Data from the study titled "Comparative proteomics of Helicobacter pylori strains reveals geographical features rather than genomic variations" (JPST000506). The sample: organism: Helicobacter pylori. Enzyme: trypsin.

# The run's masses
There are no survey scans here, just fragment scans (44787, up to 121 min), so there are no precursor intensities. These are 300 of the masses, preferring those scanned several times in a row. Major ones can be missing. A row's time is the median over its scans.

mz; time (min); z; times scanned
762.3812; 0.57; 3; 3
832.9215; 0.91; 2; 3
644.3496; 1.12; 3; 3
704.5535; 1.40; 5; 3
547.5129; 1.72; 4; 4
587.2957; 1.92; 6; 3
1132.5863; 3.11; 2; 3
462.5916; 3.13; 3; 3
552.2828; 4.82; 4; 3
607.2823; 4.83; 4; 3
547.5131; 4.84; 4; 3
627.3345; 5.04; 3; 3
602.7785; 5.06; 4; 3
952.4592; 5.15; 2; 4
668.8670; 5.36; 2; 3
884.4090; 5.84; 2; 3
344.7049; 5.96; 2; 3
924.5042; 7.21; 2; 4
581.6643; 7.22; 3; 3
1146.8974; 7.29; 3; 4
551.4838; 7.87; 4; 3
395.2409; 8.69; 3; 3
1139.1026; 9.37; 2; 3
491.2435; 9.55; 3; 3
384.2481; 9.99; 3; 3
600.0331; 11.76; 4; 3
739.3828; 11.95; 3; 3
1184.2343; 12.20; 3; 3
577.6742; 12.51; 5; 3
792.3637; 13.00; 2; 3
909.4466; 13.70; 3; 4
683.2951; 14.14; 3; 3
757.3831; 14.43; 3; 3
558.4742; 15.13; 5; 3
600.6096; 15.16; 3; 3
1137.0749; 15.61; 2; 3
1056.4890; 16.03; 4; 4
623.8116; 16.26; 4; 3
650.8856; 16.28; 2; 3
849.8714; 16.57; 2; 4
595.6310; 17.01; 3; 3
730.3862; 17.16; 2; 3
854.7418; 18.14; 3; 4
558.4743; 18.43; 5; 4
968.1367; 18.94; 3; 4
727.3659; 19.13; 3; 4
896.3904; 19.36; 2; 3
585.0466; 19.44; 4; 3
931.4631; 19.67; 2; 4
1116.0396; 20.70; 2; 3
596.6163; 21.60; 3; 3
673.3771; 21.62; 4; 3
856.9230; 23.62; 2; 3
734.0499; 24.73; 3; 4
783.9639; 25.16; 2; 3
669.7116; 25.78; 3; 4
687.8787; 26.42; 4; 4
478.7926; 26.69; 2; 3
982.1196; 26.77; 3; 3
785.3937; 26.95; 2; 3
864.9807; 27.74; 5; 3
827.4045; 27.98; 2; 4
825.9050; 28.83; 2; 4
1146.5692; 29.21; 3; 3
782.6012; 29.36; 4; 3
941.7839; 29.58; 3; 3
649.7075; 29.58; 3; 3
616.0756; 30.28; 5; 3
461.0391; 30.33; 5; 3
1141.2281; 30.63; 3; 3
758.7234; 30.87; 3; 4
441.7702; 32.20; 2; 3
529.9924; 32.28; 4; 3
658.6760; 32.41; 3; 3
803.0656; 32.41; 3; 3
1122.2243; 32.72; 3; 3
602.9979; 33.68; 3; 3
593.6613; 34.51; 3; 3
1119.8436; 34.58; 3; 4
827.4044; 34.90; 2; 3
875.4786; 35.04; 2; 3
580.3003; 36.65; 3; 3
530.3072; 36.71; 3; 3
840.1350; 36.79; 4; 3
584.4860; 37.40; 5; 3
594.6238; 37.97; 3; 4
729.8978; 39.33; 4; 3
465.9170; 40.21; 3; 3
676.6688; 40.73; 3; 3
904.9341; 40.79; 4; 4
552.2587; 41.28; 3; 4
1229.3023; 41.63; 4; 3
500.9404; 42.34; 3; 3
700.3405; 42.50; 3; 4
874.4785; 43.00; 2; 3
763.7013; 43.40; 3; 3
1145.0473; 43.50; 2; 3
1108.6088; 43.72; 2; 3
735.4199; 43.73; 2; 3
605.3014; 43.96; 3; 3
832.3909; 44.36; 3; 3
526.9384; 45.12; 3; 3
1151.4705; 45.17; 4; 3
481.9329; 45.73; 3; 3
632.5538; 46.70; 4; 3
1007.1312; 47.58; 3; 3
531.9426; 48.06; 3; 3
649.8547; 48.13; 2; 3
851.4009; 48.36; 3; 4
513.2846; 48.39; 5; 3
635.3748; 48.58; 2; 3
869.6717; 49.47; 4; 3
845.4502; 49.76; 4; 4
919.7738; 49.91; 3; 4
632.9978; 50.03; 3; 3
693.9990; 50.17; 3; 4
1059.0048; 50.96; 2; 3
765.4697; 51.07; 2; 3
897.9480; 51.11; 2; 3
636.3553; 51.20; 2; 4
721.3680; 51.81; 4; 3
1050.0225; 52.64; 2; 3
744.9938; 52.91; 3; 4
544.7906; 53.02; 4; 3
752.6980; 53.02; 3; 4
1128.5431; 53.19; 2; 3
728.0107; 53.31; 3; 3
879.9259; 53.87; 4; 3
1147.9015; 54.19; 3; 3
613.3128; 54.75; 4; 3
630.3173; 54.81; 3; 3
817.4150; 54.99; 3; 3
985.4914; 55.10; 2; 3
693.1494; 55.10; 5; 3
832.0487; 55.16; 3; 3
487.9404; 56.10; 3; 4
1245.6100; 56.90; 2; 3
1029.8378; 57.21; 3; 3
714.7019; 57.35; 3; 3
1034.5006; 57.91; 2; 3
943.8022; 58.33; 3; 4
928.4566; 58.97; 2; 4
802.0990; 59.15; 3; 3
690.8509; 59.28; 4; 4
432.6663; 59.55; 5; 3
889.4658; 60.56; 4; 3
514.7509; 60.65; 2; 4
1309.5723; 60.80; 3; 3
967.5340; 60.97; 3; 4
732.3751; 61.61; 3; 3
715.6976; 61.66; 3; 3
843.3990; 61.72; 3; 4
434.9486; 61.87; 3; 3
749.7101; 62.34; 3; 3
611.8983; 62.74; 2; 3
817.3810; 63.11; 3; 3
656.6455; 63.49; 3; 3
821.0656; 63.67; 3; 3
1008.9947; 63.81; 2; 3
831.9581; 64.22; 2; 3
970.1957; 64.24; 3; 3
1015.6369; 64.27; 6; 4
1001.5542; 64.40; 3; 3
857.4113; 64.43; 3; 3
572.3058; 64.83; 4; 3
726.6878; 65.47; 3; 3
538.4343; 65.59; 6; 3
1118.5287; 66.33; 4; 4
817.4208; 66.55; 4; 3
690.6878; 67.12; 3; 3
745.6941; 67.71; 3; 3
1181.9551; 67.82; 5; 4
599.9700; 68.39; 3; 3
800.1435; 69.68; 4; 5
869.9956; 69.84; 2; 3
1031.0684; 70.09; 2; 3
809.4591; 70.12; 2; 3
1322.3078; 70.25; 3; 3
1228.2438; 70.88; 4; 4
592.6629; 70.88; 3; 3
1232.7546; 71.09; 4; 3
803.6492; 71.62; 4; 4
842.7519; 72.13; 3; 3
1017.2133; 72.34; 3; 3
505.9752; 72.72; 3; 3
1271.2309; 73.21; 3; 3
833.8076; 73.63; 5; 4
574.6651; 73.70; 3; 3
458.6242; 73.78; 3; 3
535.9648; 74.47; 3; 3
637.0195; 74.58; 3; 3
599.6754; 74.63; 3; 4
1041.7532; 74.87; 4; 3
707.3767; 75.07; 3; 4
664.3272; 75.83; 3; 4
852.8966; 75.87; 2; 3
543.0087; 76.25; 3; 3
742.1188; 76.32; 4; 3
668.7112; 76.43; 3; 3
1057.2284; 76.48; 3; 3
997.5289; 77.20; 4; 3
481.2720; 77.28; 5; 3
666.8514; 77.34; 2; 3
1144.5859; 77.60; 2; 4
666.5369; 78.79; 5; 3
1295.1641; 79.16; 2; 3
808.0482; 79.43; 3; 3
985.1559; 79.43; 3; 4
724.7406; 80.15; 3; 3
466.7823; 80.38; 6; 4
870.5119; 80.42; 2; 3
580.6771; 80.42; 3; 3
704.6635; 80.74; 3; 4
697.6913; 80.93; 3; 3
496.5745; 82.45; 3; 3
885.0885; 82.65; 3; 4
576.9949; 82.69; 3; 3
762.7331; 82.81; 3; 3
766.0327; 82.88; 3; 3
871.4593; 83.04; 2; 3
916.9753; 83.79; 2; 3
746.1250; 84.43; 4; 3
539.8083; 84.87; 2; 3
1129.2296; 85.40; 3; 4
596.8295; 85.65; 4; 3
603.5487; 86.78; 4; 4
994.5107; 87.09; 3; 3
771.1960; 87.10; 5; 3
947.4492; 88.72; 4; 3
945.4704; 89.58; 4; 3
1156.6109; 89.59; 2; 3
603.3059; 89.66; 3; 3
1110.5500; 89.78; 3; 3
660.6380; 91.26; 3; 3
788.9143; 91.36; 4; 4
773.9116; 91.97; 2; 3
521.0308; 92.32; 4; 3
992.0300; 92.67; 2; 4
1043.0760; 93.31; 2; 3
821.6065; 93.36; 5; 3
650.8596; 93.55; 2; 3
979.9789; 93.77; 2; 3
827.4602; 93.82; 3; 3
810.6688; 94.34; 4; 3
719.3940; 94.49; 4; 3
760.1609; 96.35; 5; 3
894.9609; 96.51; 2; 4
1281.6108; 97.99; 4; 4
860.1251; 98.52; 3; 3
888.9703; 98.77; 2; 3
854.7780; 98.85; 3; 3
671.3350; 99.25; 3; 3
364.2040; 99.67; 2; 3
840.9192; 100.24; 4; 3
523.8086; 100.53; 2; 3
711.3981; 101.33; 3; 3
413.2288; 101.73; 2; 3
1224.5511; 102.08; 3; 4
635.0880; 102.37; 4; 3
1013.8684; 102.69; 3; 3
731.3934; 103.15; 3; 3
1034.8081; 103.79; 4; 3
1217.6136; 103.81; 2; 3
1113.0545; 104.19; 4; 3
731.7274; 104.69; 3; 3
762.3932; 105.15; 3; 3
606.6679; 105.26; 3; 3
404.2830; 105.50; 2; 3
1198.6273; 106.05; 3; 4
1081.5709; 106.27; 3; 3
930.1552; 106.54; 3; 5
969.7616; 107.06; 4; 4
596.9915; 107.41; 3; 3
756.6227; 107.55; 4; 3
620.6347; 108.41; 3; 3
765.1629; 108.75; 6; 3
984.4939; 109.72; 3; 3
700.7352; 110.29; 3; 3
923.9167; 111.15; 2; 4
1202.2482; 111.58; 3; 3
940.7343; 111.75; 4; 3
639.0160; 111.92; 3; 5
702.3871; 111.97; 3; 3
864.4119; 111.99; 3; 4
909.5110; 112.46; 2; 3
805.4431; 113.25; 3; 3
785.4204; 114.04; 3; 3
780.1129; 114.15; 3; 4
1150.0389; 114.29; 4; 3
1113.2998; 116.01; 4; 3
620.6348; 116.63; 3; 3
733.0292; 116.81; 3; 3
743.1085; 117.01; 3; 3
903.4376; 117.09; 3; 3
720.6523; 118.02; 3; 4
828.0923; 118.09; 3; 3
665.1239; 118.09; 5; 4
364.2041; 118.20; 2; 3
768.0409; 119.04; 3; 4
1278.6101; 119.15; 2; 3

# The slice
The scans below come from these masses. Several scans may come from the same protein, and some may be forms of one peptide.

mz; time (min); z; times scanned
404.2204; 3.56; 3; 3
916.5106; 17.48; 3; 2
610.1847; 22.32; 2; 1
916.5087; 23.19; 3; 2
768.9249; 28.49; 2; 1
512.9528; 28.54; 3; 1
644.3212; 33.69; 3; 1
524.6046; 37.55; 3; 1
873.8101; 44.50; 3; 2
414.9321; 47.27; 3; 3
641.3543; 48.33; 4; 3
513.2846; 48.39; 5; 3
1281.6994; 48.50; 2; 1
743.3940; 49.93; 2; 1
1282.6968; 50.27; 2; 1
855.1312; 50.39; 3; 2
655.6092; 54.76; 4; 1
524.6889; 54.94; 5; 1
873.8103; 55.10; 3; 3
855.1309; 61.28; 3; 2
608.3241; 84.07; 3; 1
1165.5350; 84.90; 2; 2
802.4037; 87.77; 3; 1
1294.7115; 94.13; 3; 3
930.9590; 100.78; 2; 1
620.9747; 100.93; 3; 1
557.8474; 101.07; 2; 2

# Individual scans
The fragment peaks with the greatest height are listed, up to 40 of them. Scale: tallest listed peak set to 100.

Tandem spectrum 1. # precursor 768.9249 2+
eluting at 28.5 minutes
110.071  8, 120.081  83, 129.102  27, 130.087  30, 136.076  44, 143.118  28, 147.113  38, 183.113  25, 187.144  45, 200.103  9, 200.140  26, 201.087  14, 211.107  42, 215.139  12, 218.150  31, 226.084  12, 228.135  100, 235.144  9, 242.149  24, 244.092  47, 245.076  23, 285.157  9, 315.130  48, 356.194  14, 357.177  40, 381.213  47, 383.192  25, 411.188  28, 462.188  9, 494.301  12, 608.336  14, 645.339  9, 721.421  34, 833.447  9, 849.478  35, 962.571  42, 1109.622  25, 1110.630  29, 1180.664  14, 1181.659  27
Peak identities: 147.113 is y1 | 218.150 is y2 | 381.213 is y3 | 494.301 is y4 | 608.336 is y5 | 721.421 is y6 | 849.478 is y7 | 962.571 is y8 | 1109.622 is y9 | 1180.664 is y10 | 228.135 is b2 | 357.177 is b3 | 129.102 is y1-H2O | 130.087 is y1-NH3 | 211.107 is b2-NH3 | 411.188 is b4-NH3 | 200.140 is a2 | 201.087 is EA internal | 226.084 is NE-H2O internal | 242.149 is LQ internal | 244.092 is NE internal | 315.130 is NEA internal | 356.194 is QLN internal | 120.081 is immonium F | 136.076 is immonium Y | 1110.630 is y9 13C
Likeliest peptide: INEAFLQLNIYAK
Match probability: 99%
Could also be: nothing close
Source protein: Glycosyltransferase family 8 protein (HG562_00745, A0AAE7P5T4)

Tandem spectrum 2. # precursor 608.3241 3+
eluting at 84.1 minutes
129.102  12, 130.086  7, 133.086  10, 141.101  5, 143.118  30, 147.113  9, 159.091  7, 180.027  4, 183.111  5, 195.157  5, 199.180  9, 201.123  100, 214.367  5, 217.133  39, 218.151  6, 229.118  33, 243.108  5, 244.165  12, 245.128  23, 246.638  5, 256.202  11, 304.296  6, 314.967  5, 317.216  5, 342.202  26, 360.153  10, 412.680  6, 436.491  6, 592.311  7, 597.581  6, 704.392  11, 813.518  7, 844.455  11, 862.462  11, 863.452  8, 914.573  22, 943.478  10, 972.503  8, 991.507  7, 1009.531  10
Peak identities: 147.113 is y1 | 218.151 is y2 | 317.216 is y3 | 704.392 is y8 | 862.462 is y10 | 1009.531 is y11 | 229.118 is b2 | 342.202 is b3 | 129.102 is y1-H2O | 130.086 is y1-NH3 | 844.455 is y10-H2O | 201.123 is a2 | 217.133 is PF-CO internal | 245.128 is PF internal | 360.153 is DPF internal
Likeliest peptide: DIILDPFFGTGTTGAVAK
Match probability: 90%
Could also be: nothing close
Source protein: Methyltransferase (DB721_07075, A0A7Z6SQT4)

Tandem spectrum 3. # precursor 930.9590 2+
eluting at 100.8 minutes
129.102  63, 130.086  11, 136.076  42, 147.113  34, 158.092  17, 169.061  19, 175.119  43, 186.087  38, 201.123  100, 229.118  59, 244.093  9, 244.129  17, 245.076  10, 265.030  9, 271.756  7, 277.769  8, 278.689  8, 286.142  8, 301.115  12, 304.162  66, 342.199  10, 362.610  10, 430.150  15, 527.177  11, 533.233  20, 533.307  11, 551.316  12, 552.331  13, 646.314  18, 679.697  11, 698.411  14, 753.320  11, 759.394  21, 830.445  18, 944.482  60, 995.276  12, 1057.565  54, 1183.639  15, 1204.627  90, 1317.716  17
Peak identities: 175.119 is y1 | 304.162 is y2 | 533.233 is y4 | 646.314 is y5 | 759.394 is y6 | 830.445 is y7 | 944.482 is y8 | 1057.565 is y9 | 1204.627 is y10 | 1317.716 is y11 | 186.087 is b2 | 301.115 is b3 | 169.061 is b2-NH3 | 527.177 is b5-NH3 | 158.092 is a2 | 244.093 is EN internal | 245.076 is DE internal
Likeliest peptide: NADENLFLNALLNDER
Match probability: 99%
Could also be: nothing close
Source protein: Adenylosuccinate lyase (purB, Q9ZKA2)

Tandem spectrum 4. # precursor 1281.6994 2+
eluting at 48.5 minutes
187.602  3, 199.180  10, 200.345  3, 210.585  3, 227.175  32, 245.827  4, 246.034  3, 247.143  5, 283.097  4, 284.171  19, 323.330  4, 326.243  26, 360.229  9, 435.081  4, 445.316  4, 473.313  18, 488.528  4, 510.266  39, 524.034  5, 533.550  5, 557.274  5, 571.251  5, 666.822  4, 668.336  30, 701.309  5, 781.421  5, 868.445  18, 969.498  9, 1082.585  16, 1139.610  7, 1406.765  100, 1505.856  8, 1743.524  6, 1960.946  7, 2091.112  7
Peak identities: 284.171 is y2 | 510.266 is y4 | 668.336 is y6 | 781.421 is y7 | 868.445 is y8 | 969.498 is y9 | 1082.585 is y10 | 1406.765 is y13 | 227.175 is b2 | 326.243 is b3 | 473.313 is b4 | 1139.610 is b10-NH3 | 199.180 is a2 | 445.316 is a4 | 247.143 is VF internal | 360.229 is IVF internal
Likeliest peptide: LIVFLNENNVPVQLTSISAPEHK
Match probability: 99%
Could also be: nothing close
Source protein: Bacterial non-heme ferritin (ftnA, P52093)

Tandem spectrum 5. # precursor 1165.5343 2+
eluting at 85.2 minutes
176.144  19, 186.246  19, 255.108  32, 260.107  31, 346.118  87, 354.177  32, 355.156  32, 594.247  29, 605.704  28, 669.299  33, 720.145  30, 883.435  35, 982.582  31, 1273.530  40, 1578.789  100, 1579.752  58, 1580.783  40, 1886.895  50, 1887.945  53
Peak identities: 669.299 is y5 | 883.435 is y7 | 1578.789 is y13 | 346.118 is b3
Likeliest peptide: GQC[Carbamidomethyl]VFC[Carbamidomethyl]PEQDLLTLAC[Carbamidomethyl]YQK
Match probability: 40%
Could also be: GQC[Carbamidomethyl]VFC[Carbamidomethyl]PEQDILTLAC[Carbamidomethyl]YQK, 20%
I/L variants: identical fragment masses.
Source protein: Glycosyltransferase family 8 protein (HG562_00745, A0AAE7P5T4), if the peptide is right

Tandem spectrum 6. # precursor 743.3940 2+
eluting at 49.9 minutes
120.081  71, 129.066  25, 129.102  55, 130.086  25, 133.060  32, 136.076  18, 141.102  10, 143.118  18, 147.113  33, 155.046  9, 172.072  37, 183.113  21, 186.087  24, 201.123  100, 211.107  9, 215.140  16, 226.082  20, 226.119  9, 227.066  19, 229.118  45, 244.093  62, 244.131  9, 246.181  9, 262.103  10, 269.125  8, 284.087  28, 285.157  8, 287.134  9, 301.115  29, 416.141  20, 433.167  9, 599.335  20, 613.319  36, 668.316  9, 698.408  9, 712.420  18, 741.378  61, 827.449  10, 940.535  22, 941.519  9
Peak identities: 133.060 is y1 | 262.103 is y2 | 433.167 is y4 | 229.118 is b2 | 698.408 is b6 | 827.449 is b7 | 940.535 is b8 | 244.093 is y2-H2O | 416.141 is y4-NH3 | 211.107 is b2-H2O | 201.123 is a2 | 285.157 is IGN internal | 301.115 is GNE internal
Likeliest peptide: DILDKIELIGNEN
Match probability: 99%
Could also be: nothing close
Source protein: Bacterial non-heme ferritin (ftnA, P52093)

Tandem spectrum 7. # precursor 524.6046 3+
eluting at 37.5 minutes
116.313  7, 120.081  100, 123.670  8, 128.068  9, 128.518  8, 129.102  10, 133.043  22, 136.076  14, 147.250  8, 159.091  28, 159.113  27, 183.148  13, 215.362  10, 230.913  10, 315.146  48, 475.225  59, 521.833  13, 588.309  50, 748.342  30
Peak identities: 475.225 is y4 | 588.309 is y5 | 748.342 is y6 | 159.113 is a2 | 315.146 is WQ internal | 133.043 is immonium C(cam) | 159.091 is immonium W
Likeliest peptide: SVWQIPIC[Carbamidomethyl]IGNER
Match probability: 90%
Could also be: nothing close
Source protein: Methyltransferase (DB721_07075, A0A7Z6SQT4)

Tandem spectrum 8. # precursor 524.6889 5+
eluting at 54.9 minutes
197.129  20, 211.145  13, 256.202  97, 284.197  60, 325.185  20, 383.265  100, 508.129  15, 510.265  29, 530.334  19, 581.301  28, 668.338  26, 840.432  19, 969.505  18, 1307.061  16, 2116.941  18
Peak identities: 510.265 is y4 | 581.301 is y5 | 668.338 is y6 | 969.505 is y9 | 284.197 is b2 | 383.265 is b3 | 530.334 is b4 | 256.202 is a2 | 197.129 is VP internal | 325.185 is PVQ internal
Likeliest peptide: [Carbamidomethyl]-LIVFLNENNVPVQLTSISAPEHK
Match probability: 40%
Could also be: nothing close
Source protein: Bacterial non-heme ferritin (ftnA, P52093), if the peptide is right

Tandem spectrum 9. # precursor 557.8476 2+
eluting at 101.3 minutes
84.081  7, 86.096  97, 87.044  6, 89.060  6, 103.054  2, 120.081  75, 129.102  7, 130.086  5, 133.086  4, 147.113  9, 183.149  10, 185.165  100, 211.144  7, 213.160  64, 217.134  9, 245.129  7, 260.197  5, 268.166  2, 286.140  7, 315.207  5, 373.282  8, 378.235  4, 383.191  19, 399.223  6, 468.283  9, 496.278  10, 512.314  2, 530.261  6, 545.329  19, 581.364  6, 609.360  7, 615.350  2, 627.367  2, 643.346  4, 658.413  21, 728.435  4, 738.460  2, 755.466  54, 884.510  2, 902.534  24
Peak identities: 147.113 is y1 | 260.197 is y2 | 373.282 is y3 | 545.329 is y5 | 658.413 is y6 | 755.466 is y7 | 378.235 is y7^2 | 902.534 is y8 | 213.160 is b2 | 129.102 is y1-H2O | 130.086 is y1-NH3 | 185.165 is a2 | 183.149 is PL-CO internal | 211.144 is PL internal | 217.134 is FP-CO internal | 245.129 is FP internal | 268.166 is PLG internal | 286.140 is LGD internal | 383.191 is PLGD internal | 399.223 is LGDL internal | 496.278 is PLGDL internal | 609.360 is PLGDLL internal | 84.081 is immonium K-NH3 | 86.096 is immonium L/I | 120.081 is immonium F
Likeliest peptide: LVFPLGDLLK
Match probability: 99%
Could also be: nothing close
Source protein: tRNA-specific 2-thiouridylase MnmA (mnmA, Q9ZJQ0)

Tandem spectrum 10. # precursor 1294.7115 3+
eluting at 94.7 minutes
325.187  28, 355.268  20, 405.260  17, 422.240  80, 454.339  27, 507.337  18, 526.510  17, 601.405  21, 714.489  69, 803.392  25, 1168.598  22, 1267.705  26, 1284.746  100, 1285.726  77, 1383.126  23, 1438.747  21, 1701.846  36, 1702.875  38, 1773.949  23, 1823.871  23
Peak identities: 422.240 is y3 | 355.268 is b3 | 454.339 is b4 | 601.405 is b5 | 714.489 is b6 | 1284.746 is b11 | 1267.705 is b11-NH3 | 325.187 is PVQ internal
Likeliest peptide: KLIVFLNENNVPVQLTSISAPEHKFEGLTQIFQK
Match probability: 60%
Could also be: nothing close
Source protein: Bacterial non-heme ferritin (ftnA, P52093), if the peptide is right

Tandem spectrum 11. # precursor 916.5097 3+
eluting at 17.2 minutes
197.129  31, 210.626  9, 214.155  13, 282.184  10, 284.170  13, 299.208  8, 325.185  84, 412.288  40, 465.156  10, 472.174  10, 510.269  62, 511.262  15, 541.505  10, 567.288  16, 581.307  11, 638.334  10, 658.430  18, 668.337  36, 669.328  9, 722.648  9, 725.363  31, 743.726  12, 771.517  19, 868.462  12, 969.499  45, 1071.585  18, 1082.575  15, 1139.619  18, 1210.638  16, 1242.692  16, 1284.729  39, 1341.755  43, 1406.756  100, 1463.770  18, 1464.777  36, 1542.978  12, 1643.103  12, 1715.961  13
Compared with scan 4, this peptide measures about 185.12 Da heavier. Shared peaks include scan 4's y2, y4, y6, y8, y9, y10 and y13. Shifted by that mass: that scan's b2 to 412.288 (b3 here), b4 to 658.430 (b5 here).
Peak identities: 284.170 is y2 | 510.269 is y4 | 581.307 is y5 | 668.337 is y6 | 868.462 is y8 | 969.499 is y9 | 1082.575 is y10 | 1210.638 is y11 | 1406.756 is y13 | 299.208 is b2 | 412.288 is b3 | 658.430 is b5 | 771.517 is b6 | 1242.692 is b10 | 1341.755 is b11 | 282.184 is b2-NH3 | 197.129 is VP internal | 325.185 is PVQ internal
Likeliest peptide: [Carbamidomethyl]-KLIVFLNENNVPVQLTSISAPEHK
Match probability: 65%
Could also be: K[Carbamidomethyl]LIVFLNENNVPVQLTSISAPEHK, 5%
The fragments leave the site open.
Source protein: Bacterial non-heme ferritin (ftnA, P52093), if the peptide is right

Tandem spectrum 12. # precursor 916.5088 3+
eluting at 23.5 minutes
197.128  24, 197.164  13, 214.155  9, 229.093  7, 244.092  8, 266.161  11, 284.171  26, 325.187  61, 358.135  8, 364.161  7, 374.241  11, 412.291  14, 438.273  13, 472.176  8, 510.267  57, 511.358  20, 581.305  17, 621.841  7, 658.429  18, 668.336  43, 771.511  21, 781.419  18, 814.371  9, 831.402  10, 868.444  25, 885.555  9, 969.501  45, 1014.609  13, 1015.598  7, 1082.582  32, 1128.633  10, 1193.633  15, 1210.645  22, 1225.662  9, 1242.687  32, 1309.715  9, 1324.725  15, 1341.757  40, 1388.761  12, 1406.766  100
Against scan 4, the neutral mass is about 185.12 Da heavier. Shared peaks include that scan's y2, y4, y6, y7, y8, y9, y10 and y13. Shifted by that mass: scan 4's b2 to 412.291 (b3 here), b3 to 511.358 (b4 here), b4 to 658.429 (b5 here).
Peak identities: 284.171 is y2 | 510.267 is y4 | 581.305 is y5 | 668.336 is y6 | 781.419 is y7 | 868.444 is y8 | 969.501 is y9 | 1082.582 is y10 | 1210.645 is y11 | 1309.715 is y12 | 1406.766 is y13 | 412.291 is b3 | 511.358 is b4 | 658.429 is b5 | 771.511 is b6 | 885.555 is b7 | 1014.609 is b8 | 1128.633 is b9 | 1242.687 is b10 | 621.841 is b10^2 | 1341.757 is b11 | 266.161 is y2-H2O | 1388.761 is y13-H2O | 1225.662 is b10-NH3 | 1324.725 is b11-NH3 | 197.128 is VP internal | 229.093 is NN internal | 244.092 is NE internal | 325.187 is PVQ internal | 358.135 is NEN internal | 364.161 is PEH internal | 438.273 is PVQL internal | 472.176 is NENN internal
Likeliest peptide: [Carbamidomethyl]-KLIVFLNENNVPVQLTSISAPEHK
Match probability: 65%
Could also be: K[Carbamidomethyl]LIVFLNENNVPVQLTSISAPEHK, 5%
The fragments leave the site open.
Source protein: Bacterial non-heme ferritin (ftnA, P52093), if the peptide is right

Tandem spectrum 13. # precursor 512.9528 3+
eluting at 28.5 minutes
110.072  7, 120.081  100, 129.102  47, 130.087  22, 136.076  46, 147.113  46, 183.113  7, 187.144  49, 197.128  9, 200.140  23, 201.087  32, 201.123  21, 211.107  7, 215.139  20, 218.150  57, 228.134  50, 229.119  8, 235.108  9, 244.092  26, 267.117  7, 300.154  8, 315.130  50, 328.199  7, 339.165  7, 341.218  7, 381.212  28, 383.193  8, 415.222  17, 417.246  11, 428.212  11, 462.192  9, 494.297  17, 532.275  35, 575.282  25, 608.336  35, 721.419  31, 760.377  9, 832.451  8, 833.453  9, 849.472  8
Same neutral mass as scan 1, at another charge and at about the same time. Recurring here: scan 1's b2, y1, y2, y3, y4, y5, y6 and y7.
Peak identities: 147.113 is y1 | 218.150 is y2 | 381.212 is y3 | 494.297 is y4 | 608.336 is y5 | 721.419 is y6 | 849.472 is y7 | 228.134 is b2 | 428.212 is b4 | 575.282 is b5 | 129.102 is y1-H2O | 130.087 is y1-NH3 | 201.123 is y2-NH3 | 832.451 is y7-NH3 | 211.107 is b2-NH3 | 339.165 is b3-H2O | 200.140 is a2 | 201.087 is EA internal | 235.108 is YA internal | 244.092 is NE internal | 315.130 is NEA internal | 341.218 is LNI internal | 120.081 is immonium F | 136.076 is immonium Y | 833.453 is y7-NH3 13C
Likeliest peptide: INEAFLQLNIYAK
Match probability: 99%
Could also be: nothing close
Source protein: Glycosyltransferase family 8 protein (HG562_00745, A0AAE7P5T4)

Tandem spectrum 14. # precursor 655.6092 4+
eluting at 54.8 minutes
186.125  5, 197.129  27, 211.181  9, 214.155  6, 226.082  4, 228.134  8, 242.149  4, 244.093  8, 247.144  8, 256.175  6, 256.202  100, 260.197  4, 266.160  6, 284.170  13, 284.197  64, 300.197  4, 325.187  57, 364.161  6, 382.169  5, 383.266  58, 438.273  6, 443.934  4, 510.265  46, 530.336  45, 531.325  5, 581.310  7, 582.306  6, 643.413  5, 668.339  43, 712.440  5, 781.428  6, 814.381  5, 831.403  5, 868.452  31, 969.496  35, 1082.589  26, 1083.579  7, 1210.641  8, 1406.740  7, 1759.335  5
Against scan 4, the neutral mass is about 57.02 Da heavier. Shared peaks include that scan's y2, y4, y6, y7, y8, y9, y10 and y13. Shifted by that mass: that scan's b2 to 284.197, b3 to 383.266, b4 to 530.336.
Peak identities: 284.170 is y2 | 510.265 is y4 | 581.310 is y5 | 668.339 is y6 | 781.428 is y7 | 868.452 is y8 | 969.496 is y9 | 1082.589 is y10 | 1210.641 is y11 | 1406.740 is y13 | 284.197 is b2 | 383.266 is b3 | 530.336 is b4 | 643.413 is b5 | 266.160 is y2-H2O | 256.202 is a2 | 197.129 is VP internal | 214.155 is QL-CO internal | 226.082 is NE-H2O internal | 228.134 is LN internal | 242.149 is QL internal | 244.093 is NE internal | 247.144 is VF internal | 325.187 is PVQ internal | 364.161 is PEH internal | 438.273 is PVQL internal
Likeliest peptide: [Carbamidomethyl]-LIVFLNENNVPVQLTSISAPEHK
Match probability: 75%
Could also be: nothing close
Source protein: Bacterial non-heme ferritin (ftnA, P52093), if the peptide is right

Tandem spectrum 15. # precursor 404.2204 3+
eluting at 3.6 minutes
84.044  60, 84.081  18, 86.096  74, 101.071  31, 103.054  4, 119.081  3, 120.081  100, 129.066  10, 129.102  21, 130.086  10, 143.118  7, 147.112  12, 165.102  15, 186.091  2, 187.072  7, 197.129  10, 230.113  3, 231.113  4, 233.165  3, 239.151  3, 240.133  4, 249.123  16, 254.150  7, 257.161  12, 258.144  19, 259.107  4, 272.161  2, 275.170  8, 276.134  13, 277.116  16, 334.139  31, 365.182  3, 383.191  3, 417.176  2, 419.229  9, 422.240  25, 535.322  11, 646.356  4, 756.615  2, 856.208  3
Peak identities: 147.112 is y1 | 275.170 is y2 | 422.240 is y3 | 535.322 is y4 | 277.116 is b2 | 334.139 is b3 | 129.102 is y1-H2O | 130.086 is y1-NH3 | 257.161 is y2-H2O | 258.144 is y2-NH3 | 646.356 is y5-NH3 | 259.107 is b2-H2O | 249.123 is a2 | 187.072 is EG internal | 230.113 is TQ internal | 254.150 is GLT-H2O internal | 272.161 is GLT internal | 276.134 is FQ internal | 84.044 is immonium E-H2O | 84.081 is immonium K-NH3 | 86.096 is immonium L/I | 101.071 is immonium Q | 120.081 is immonium F
Likeliest peptide: FEGLTQIFQK
Match probability: 99%
Could also be: nothing close
Source protein: Bacterial non-heme ferritin (ftnA, P52093)

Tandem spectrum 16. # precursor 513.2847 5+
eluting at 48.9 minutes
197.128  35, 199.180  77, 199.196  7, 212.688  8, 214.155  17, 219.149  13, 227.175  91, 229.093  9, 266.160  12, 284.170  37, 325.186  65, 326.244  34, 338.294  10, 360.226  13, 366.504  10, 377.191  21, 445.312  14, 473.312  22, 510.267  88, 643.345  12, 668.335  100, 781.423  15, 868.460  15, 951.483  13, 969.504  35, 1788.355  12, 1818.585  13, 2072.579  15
The same neutral mass as scan 4, in a different charge state and at about the same time. The peaks in common include that scan's b3, b4, y2, y4, y6, y7, y8 and y9.
Peak identities: 284.170 is y2 | 510.267 is y4 | 668.335 is y6 | 781.423 is y7 | 868.460 is y8 | 969.504 is y9 | 227.175 is b2 | 326.244 is b3 | 473.312 is b4 | 266.160 is y2-H2O | 951.483 is y9-H2O | 199.180 is a2 | 197.128 is VP internal | 229.093 is NN internal | 325.186 is PVQ internal | 360.226 is IVF internal
Likeliest peptide: LIVFLNENNVPVQLTSISAPEHK
Match probability: 90%
Could also be: nothing close
Source protein: Bacterial non-heme ferritin (ftnA, P52093)

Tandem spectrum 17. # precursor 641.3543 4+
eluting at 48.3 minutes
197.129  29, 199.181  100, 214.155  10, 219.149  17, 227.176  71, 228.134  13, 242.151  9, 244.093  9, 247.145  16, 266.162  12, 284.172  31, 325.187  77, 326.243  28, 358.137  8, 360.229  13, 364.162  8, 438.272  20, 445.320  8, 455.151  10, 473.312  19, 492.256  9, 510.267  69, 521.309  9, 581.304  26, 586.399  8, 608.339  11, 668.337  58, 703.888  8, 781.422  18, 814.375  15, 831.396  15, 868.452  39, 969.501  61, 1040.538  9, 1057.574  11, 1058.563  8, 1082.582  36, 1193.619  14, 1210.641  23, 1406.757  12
The same neutral mass as scan 16, at another charge. Shared peaks include that scan's b3, b4, y2, y4, y6, y7, y8 and y9.
Peak identities: 284.172 is y2 | 510.267 is y4 | 581.304 is y5 | 668.337 is y6 | 781.422 is y7 | 868.452 is y8 | 969.501 is y9 | 1082.582 is y10 | 1210.641 is y11 | 1406.757 is y13 | 703.888 is y13^2 | 227.176 is b2 | 326.243 is b3 | 473.312 is b4 | 586.399 is b5 | 1057.574 is b9 | 266.162 is y2-H2O | 492.256 is y4-H2O | 1193.619 is y11-NH3 | 1040.538 is b9-NH3 | 199.181 is a2 | 445.320 is a4 | 197.129 is VP internal | 214.155 is QL-CO internal | 219.149 is VF-CO internal | 228.134 is LN internal | 242.151 is QL internal | 244.093 is NE internal | 247.145 is VF internal | 325.187 is PVQ internal | 358.137 is NEN internal | 360.229 is IVF internal | 364.162 is PEH internal | 438.272 is PVQL internal
Likeliest peptide: LIVFLNENNVPVQLTSISAPEHK
Match probability: 99%
Could also be: nothing close
Source protein: Bacterial non-heme ferritin (ftnA, P52093)

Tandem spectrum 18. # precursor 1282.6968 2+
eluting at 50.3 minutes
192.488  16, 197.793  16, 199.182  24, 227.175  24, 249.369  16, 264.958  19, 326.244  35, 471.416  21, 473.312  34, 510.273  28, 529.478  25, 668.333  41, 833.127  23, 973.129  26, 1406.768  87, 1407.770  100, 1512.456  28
Peak identities: 510.273 is y4 | 668.333 is y6 | 1406.768 is y13 | 227.175 is b2 | 326.244 is b3 | 473.312 is b4 | 199.182 is a2 | 1407.770 is y13 13C
Likeliest peptide: LIVFLNEN[Deamidated]NVPVQLTSISAPEHK at M+1
Match probability: 30%
Could also be: LIVFLN[Deamidated]ENNVPVQLTSISAPEHK at M+1, 25%; LIVFLNENN[Deamidated]VPVQLTSISAPEHK at M+1, 20%; LIVFLNENNVPVQLTSISAPEHK at M+2, 10%
Deamidation and a 13C precursor both add about 1 Da.
Source protein: Bacterial non-heme ferritin (ftnA, P52093)

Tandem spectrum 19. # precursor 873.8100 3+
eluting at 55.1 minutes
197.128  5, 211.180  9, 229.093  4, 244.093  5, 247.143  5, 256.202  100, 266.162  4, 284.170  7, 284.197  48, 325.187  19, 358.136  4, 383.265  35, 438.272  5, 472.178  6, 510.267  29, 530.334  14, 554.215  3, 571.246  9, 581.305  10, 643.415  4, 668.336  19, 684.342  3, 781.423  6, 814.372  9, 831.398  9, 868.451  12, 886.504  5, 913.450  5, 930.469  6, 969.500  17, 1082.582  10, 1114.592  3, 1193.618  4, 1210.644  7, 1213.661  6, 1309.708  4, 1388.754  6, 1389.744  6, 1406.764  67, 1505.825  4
Compared with scan 17, this peptide measures about 57.02 Da heavier. Shared peaks include scan 17's y5, y6, y7, y8, y9, y10, y11 and y13. Moved by the same mass: that scan's b2 to 284.197, b3 to 383.265, b4 to 530.334, b5 to 643.415, b9 to 1114.592.
Peak identities: 284.170 is y2 | 510.267 is y4 | 581.305 is y5 | 668.336 is y6 | 781.423 is y7 | 868.451 is y8 | 969.500 is y9 | 1082.582 is y10 | 1210.644 is y11 | 1309.708 is y12 | 1406.764 is y13 | 1505.825 is y14 | 284.197 is b2 | 383.265 is b3 | 530.334 is b4 | 643.415 is b5 | 886.504 is b7 | 1114.592 is b9 | 1213.661 is b10 | 266.162 is y2-H2O | 1193.618 is y11-NH3 | 1388.754 is y13-H2O | 1389.744 is y13-NH3 | 256.202 is a2 | 197.128 is VP internal | 229.093 is NN internal | 244.093 is NE internal | 247.143 is VF internal | 325.187 is PVQ internal | 358.136 is NEN internal | 438.272 is PVQL internal | 472.178 is NENN internal
Likeliest peptide: [Carbamidomethyl]-LIVFLNENNVPVQLTSISAPEHK
Match probability: 75%
Could also be: nothing close
Source protein: Bacterial non-heme ferritin (ftnA, P52093), if the peptide is right

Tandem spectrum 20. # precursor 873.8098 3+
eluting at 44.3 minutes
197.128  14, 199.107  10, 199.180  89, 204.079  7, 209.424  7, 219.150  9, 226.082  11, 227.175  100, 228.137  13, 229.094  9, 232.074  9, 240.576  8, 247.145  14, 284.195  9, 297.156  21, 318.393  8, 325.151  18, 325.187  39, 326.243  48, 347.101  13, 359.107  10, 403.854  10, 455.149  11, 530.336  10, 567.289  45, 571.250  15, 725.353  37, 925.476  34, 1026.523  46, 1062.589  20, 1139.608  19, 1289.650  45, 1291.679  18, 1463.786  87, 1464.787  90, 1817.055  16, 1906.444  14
Peak identities: 567.289 is y4 | 725.353 is y6 | 925.476 is y8 | 1026.523 is y9 | 1139.608 is y10 | 1463.786 is y13 | 227.175 is b2 | 326.243 is b3 | 199.180 is a2 | 197.128 is VP internal | 219.150 is VF-CO internal | 229.094 is NN internal | 247.145 is VF internal | 325.187 is PVQ internal | 1464.787 is y13 13C
Likeliest peptide: LIVFLNENNVPVQLTSISAPEH[Carbamidomethyl]K
Match probability: 30%
Could also be: LIVFLNENNVPVQLTSISAPE[Carbamidomethyl]HK, 5%
The fragments leave the site open.
Source protein: Bacterial non-heme ferritin (ftnA, P52093), if the peptide is right

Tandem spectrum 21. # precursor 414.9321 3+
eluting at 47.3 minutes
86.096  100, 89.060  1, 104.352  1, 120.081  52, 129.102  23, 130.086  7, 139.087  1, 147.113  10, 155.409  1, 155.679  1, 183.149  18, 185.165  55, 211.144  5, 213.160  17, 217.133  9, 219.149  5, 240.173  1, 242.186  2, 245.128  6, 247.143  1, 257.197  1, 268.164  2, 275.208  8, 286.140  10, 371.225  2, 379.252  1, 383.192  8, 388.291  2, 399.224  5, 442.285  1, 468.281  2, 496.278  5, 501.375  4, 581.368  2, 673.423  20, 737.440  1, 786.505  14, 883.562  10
Against scan 9, the neutral mass is about 128.09 Da heavier. Shared peaks include that scan's b2 and y1. Shifted by that mass: scan 9's y2 to 388.291 (y3 here), y3 to 501.375 (y4 here), y5 to 673.423 (y6 here), y6 to 786.505 (y7 here), y7 to 883.562 (y8 here).
Peak identities: 147.113 is y1 | 275.208 is y2 | 388.291 is y3 | 501.375 is y4 | 673.423 is y6 | 786.505 is y7 | 883.562 is y8 | 442.285 is y8^2 | 213.160 is b2 | 129.102 is y1-H2O | 130.086 is y1-NH3 | 257.197 is y2-H2O | 185.165 is a2 | 183.149 is PL-CO internal | 211.144 is PL internal | 217.133 is FP-CO internal | 219.149 is VF-CO internal | 242.186 is LK internal | 245.128 is FP internal | 247.143 is VF internal | 268.164 is PLG internal | 286.140 is LGD internal | 383.192 is PLGD internal | 399.224 is LGDL internal | 496.278 is PLGDL internal | 86.096 is immonium L/I | 120.081 is immonium F
Likeliest peptide: LVFPLGDLLKK
Match probability: 99%
Could also be: nothing close
Source protein: tRNA-specific 2-thiouridylase MnmA (mnmA, Q9ZJQ0)

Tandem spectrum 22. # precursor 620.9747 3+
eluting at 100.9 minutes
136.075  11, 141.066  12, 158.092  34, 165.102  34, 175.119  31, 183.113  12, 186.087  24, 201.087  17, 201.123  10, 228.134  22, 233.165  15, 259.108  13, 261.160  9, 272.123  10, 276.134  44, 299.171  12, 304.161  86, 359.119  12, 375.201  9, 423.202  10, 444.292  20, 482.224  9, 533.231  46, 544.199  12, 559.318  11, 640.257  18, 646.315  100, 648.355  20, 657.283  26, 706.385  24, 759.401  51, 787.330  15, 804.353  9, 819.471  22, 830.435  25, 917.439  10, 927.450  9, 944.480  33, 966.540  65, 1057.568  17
The same neutral mass as scan 3, at another charge and at about the same time. The peaks in common include that scan's y1, y2, y4, y5, y6, y7, y8 and y9.
Peak identities: 175.119 is y1 | 304.161 is y2 | 533.231 is y4 | 646.315 is y5 | 759.401 is y6 | 830.435 is y7 | 944.480 is y8 | 1057.568 is y9 | 186.087 is b2 | 544.199 is b5 | 657.283 is b6 | 804.353 is b7 | 917.439 is b8 | 927.450 is y8-NH3 | 640.257 is b6-NH3 | 787.330 is b7-NH3 | 158.092 is a2 | 228.134 is NL internal | 233.165 is LF-CO internal | 261.160 is LF internal | 299.171 is LNA internal | 359.119 is DEN internal | 375.201 is NLF internal
Likeliest peptide: NADENLFLNALLNDER
Match probability: 99%
Could also be: nothing close
Source protein: Adenylosuccinate lyase (purB, Q9ZKA2)
Probable co-eluting peptide: FQFLFDVGLR/2 at m/z 621.34, with 276.134 is b2 | 423.202 is b3 | 444.292 is y4 | 559.318 is y5 | 706.385 is y6 | 819.471 is y7 | 966.540 is y8

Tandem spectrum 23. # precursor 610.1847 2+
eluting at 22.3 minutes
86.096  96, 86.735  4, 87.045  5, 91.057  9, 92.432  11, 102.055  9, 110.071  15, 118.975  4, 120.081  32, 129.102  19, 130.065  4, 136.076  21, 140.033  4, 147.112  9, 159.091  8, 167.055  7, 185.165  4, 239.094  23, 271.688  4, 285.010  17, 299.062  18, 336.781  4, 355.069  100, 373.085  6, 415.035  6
Peak identities: no ion series assigned
Likeliest peptide: unknown

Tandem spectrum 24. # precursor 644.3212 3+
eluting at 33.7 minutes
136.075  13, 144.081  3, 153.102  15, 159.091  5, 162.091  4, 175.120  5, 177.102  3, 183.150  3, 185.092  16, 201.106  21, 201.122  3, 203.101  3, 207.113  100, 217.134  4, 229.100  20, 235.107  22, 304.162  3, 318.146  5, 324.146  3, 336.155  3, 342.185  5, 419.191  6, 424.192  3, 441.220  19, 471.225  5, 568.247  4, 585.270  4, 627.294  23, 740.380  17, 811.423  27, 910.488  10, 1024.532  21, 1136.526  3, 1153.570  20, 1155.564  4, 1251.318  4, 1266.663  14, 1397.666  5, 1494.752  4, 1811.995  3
Peak identities: 175.120 is y1 | 304.162 is y2 | 441.220 is y3 | 627.294 is y4 | 740.380 is y5 | 811.423 is y6 | 910.488 is y7 | 1024.532 is y8 | 1153.570 is y9 | 1266.663 is y10 | 1494.752 is y12 | 235.107 is b2 | 336.155 is b3 | 424.192 is y3-NH3 | 318.146 is b3-H2O | 419.191 is b4-H2O | 207.113 is a2 | 185.092 is TT-H2O internal | 201.106 is PM-CO internal | 203.101 is TT internal | 229.100 is PM internal | 324.146 is WH internal | 342.185 is PML internal | 471.225 is PMLE internal | 585.270 is PMLEN internal | 159.091 is immonium W
Likeliest peptide: SFTTPMLENVALWHER
Match probability: 99%
Could also be: nothing close
Source protein: Adenylosuccinate lyase (purB, Q9ZKA2)

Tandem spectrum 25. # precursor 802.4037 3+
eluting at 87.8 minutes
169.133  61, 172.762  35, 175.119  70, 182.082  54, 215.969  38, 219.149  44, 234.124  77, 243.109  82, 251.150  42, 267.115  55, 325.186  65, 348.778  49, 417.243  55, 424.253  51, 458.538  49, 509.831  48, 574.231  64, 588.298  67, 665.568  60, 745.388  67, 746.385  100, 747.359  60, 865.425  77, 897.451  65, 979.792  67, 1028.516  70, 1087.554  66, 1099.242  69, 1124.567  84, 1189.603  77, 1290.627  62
Peak identities: no ion series assigned
Likeliest peptide: no peptide assigned

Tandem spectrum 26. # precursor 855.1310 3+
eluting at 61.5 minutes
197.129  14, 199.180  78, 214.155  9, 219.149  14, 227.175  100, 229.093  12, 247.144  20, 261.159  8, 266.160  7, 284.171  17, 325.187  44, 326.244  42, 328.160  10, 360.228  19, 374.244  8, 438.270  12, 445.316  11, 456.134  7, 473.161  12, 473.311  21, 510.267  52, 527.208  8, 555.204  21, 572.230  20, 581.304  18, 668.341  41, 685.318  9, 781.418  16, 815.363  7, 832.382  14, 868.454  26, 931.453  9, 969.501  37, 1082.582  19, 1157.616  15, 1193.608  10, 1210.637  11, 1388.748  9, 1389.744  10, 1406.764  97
Peak identities: 284.171 is y2 | 510.267 is y4 | 581.304 is y5 | 668.341 is y6 | 781.418 is y7 | 868.454 is y8 | 969.501 is y9 | 1082.582 is y10 | 1210.637 is y11 | 1406.764 is y13 | 227.175 is b2 | 326.244 is b3 | 473.311 is b4 | 1157.616 is b10 | 266.160 is y2-H2O | 1193.608 is y11-NH3 | 1388.748 is y13-H2O | 1389.744 is y13-NH3 | 199.180 is a2 | 445.316 is a4 | 197.129 is VP internal | 219.149 is VF-CO internal | 247.144 is VF internal | 261.159 is FL internal | 325.187 is PVQ internal | 360.228 is IVF internal | 438.270 is PVQL internal | 473.161 is NEN[Deamidated]N internal
Likeliest peptide: LIVFLNEN[Deamidated]NVPVQLTSISAPEHK
Match probability: 40%
Could also be: LIVFLN[Deamidated]ENNVPVQLTSISAPEHK, 35%; LIVFLNENN[Deamidated]VPVQLTSISAPEHK, 20%
The fragments leave the site open.
Source protein: Bacterial non-heme ferritin (ftnA, P52093)

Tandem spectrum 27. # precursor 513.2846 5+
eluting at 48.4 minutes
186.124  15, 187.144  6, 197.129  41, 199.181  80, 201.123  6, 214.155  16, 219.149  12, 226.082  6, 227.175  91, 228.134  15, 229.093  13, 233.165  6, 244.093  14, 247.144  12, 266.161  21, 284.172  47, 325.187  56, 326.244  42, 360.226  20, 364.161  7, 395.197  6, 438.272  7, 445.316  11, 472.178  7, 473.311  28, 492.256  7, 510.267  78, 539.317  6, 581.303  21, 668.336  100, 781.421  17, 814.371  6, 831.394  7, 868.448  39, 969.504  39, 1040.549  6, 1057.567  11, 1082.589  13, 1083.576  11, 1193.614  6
Same precursor as scan 16. Recurring here: that scan's b3, b4, y2, y4, y6, y7, y8 and y9.
Peak identities: 284.172 is y2 | 510.267 is y4 | 581.303 is y5 | 668.336 is y6 | 781.421 is y7 | 868.448 is y8 | 969.504 is y9 | 1082.589 is y10 | 227.175 is b2 | 326.244 is b3 | 473.311 is b4 | 1057.567 is b9 | 266.161 is y2-H2O | 492.256 is y4-H2O | 1193.614 is y11-NH3 | 1040.549 is b9-NH3 | 199.181 is a2 | 445.316 is a4 | 197.129 is VP internal | 201.123 is SI internal | 219.149 is VF-CO internal | 226.082 is NE-H2O internal | 228.134 is LN internal | 229.093 is NN internal | 244.093 is NE internal | 247.144 is VF internal | 325.187 is PVQ internal | 360.226 is IVF internal | 364.161 is PEH internal | 438.272 is PVQL internal | 472.178 is NENN internal | 539.317 is PVQLT internal
Likeliest peptide: LIVFLNENNVPVQLTSISAPEHK
Match probability: 99%
Could also be: nothing close
Source protein: Bacterial non-heme ferritin (ftnA, P52093)

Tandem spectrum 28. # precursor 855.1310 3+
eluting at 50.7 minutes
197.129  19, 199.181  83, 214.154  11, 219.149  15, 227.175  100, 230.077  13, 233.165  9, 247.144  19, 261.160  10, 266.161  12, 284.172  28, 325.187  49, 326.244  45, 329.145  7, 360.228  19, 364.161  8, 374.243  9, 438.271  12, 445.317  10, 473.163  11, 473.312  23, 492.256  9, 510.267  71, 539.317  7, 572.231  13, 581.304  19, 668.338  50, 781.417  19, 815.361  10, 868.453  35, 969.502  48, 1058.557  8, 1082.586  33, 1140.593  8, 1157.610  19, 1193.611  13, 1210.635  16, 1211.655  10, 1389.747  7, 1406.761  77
Peak identities: 284.172 is y2 | 510.267 is y4 | 581.304 is y5 | 668.338 is y6 | 781.417 is y7 | 868.453 is y8 | 969.502 is y9 | 1082.586 is y10 | 1210.635 is y11 | 1406.761 is y13 | 227.175 is b2 | 326.244 is b3 | 473.312 is b4 | 1058.557 is b9 | 1157.610 is b10 | 266.161 is y2-H2O | 492.256 is y4-H2O | 1193.611 is y11-NH3 | 1389.747 is y13-NH3 | 1140.593 is b10-NH3 | 199.181 is a2 | 445.317 is a4 | 197.129 is VP internal | 219.149 is VF-CO internal | 233.165 is FL-CO internal | 247.144 is VF internal | 261.160 is FL internal | 325.187 is PVQ internal | 360.228 is IVF internal | 364.161 is PEH internal | 438.271 is PVQL internal | 473.163 is N[Deamidated]ENN internal | 539.317 is PVQLT internal
Likeliest peptide: LIVFLN[Deamidated]ENNVPVQLTSISAPEHK
Match probability: 35%
Could also be: LIVFLNEN[Deamidated]NVPVQLTSISAPEHK, 35%; LIVFLNENN[Deamidated]VPVQLTSISAPEHK, 30%
The fragments leave the site open.
Source protein: Bacterial non-heme ferritin (ftnA, P52093)

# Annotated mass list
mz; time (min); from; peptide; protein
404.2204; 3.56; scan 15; FEGLTQIFQK; ftnA
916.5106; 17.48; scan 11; [Carbamidomethyl]-KLIVFLNENNVPVQLTSISAPEHK (uncertain); ftnA, if the peptide is right
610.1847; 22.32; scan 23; no label; -
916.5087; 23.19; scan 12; [Carbamidomethyl]-KLIVFLNENNVPVQLTSISAPEHK (uncertain); ftnA, if the peptide is right
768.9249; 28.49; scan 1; INEAFLQLNIYAK; Glycosyltransferase family 8 protein (A0AAE7P5T4)
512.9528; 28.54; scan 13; INEAFLQLNIYAK; Glycosyltransferase family 8 protein (A0AAE7P5T4)
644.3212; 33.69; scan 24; SFTTPMLENVALWHER; purB
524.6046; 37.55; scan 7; SVWQIPIC[Carbamidomethyl]IGNER; Methyltransferase (A0A7Z6SQT4)
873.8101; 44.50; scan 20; LIVFLNENNVPVQLTSISAPEH[Carbamidomethyl]K (only a guess); ftnA, if the peptide is right
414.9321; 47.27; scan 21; LVFPLGDLLKK; mnmA
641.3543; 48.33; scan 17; LIVFLNENNVPVQLTSISAPEHK; ftnA
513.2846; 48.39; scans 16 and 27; LIVFLNENNVPVQLTSISAPEHK; ftnA
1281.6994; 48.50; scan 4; LIVFLNENNVPVQLTSISAPEHK; ftnA
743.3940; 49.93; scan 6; DILDKIELIGNEN; ftnA
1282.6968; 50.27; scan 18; LIVFLNEN[Deamidated]NVPVQLTSISAPEHK at M+1 (uncertain); ftnA
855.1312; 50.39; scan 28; LIVFLN[Deamidated]ENNVPVQLTSISAPEHK (site uncertain); ftnA
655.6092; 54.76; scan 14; [Carbamidomethyl]-LIVFLNENNVPVQLTSISAPEHK (uncertain); ftnA, if the peptide is right
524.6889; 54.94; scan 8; [Carbamidomethyl]-LIVFLNENNVPVQLTSISAPEHK (only a guess); ftnA, if the peptide is right
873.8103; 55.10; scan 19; [Carbamidomethyl]-LIVFLNENNVPVQLTSISAPEHK (uncertain); ftnA, if the peptide is right
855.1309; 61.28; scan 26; LIVFLNEN[Deamidated]NVPVQLTSISAPEHK (site uncertain); ftnA
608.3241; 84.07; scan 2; DIILDPFFGTGTTGAVAK; Methyltransferase (A0A7Z6SQT4)
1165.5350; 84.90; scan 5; GQC[Carbamidomethyl]VFC[Carbamidomethyl]PEQDLLTLAC[Carbamidomethyl]YQK (only a guess); Glycosyltransferase family 8 protein (A0AAE7P5T4), if the peptide is right
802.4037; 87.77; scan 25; no label; -
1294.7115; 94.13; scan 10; KLIVFLNENNVPVQLTSISAPEHKFEGLTQIFQK (uncertain); ftnA, if the peptide is right
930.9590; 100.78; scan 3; NADENLFLNALLNDER; purB
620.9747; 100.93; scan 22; NADENLFLNALLNDER; purB
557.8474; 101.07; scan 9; LVFPLGDLLK; mnmA

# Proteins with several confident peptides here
- Scans 2 and 7: 2 peptides of Methyltransferase (DB721_07075, A0A7Z6SQT4). These scans cover residues 169-181 and 212-229 of its 359 residues.
- Scans 3, 22 and 24: 2 peptides of Adenylosuccinate lyase (purB, Q9ZKA2). These scans cover residues 286-301 and 393-408 of its 440 residues.
- Scans 4, 6, 15, 16, 17, 18, 26, 27 and 28: 3 peptides of Bacterial non-heme ferritin (ftnA, P52093). These scans cover residues 57-89 and 136-148 of its 167 residues. Scans 8, 10, 11, 12, 14, 19 and 20 may belong here too.
- Scans 9 and 21: 2 peptides of tRNA-specific 2-thiouridylase MnmA (mnmA, Q9ZJQ0). These scans cover residues 155-165 of its 342 residues.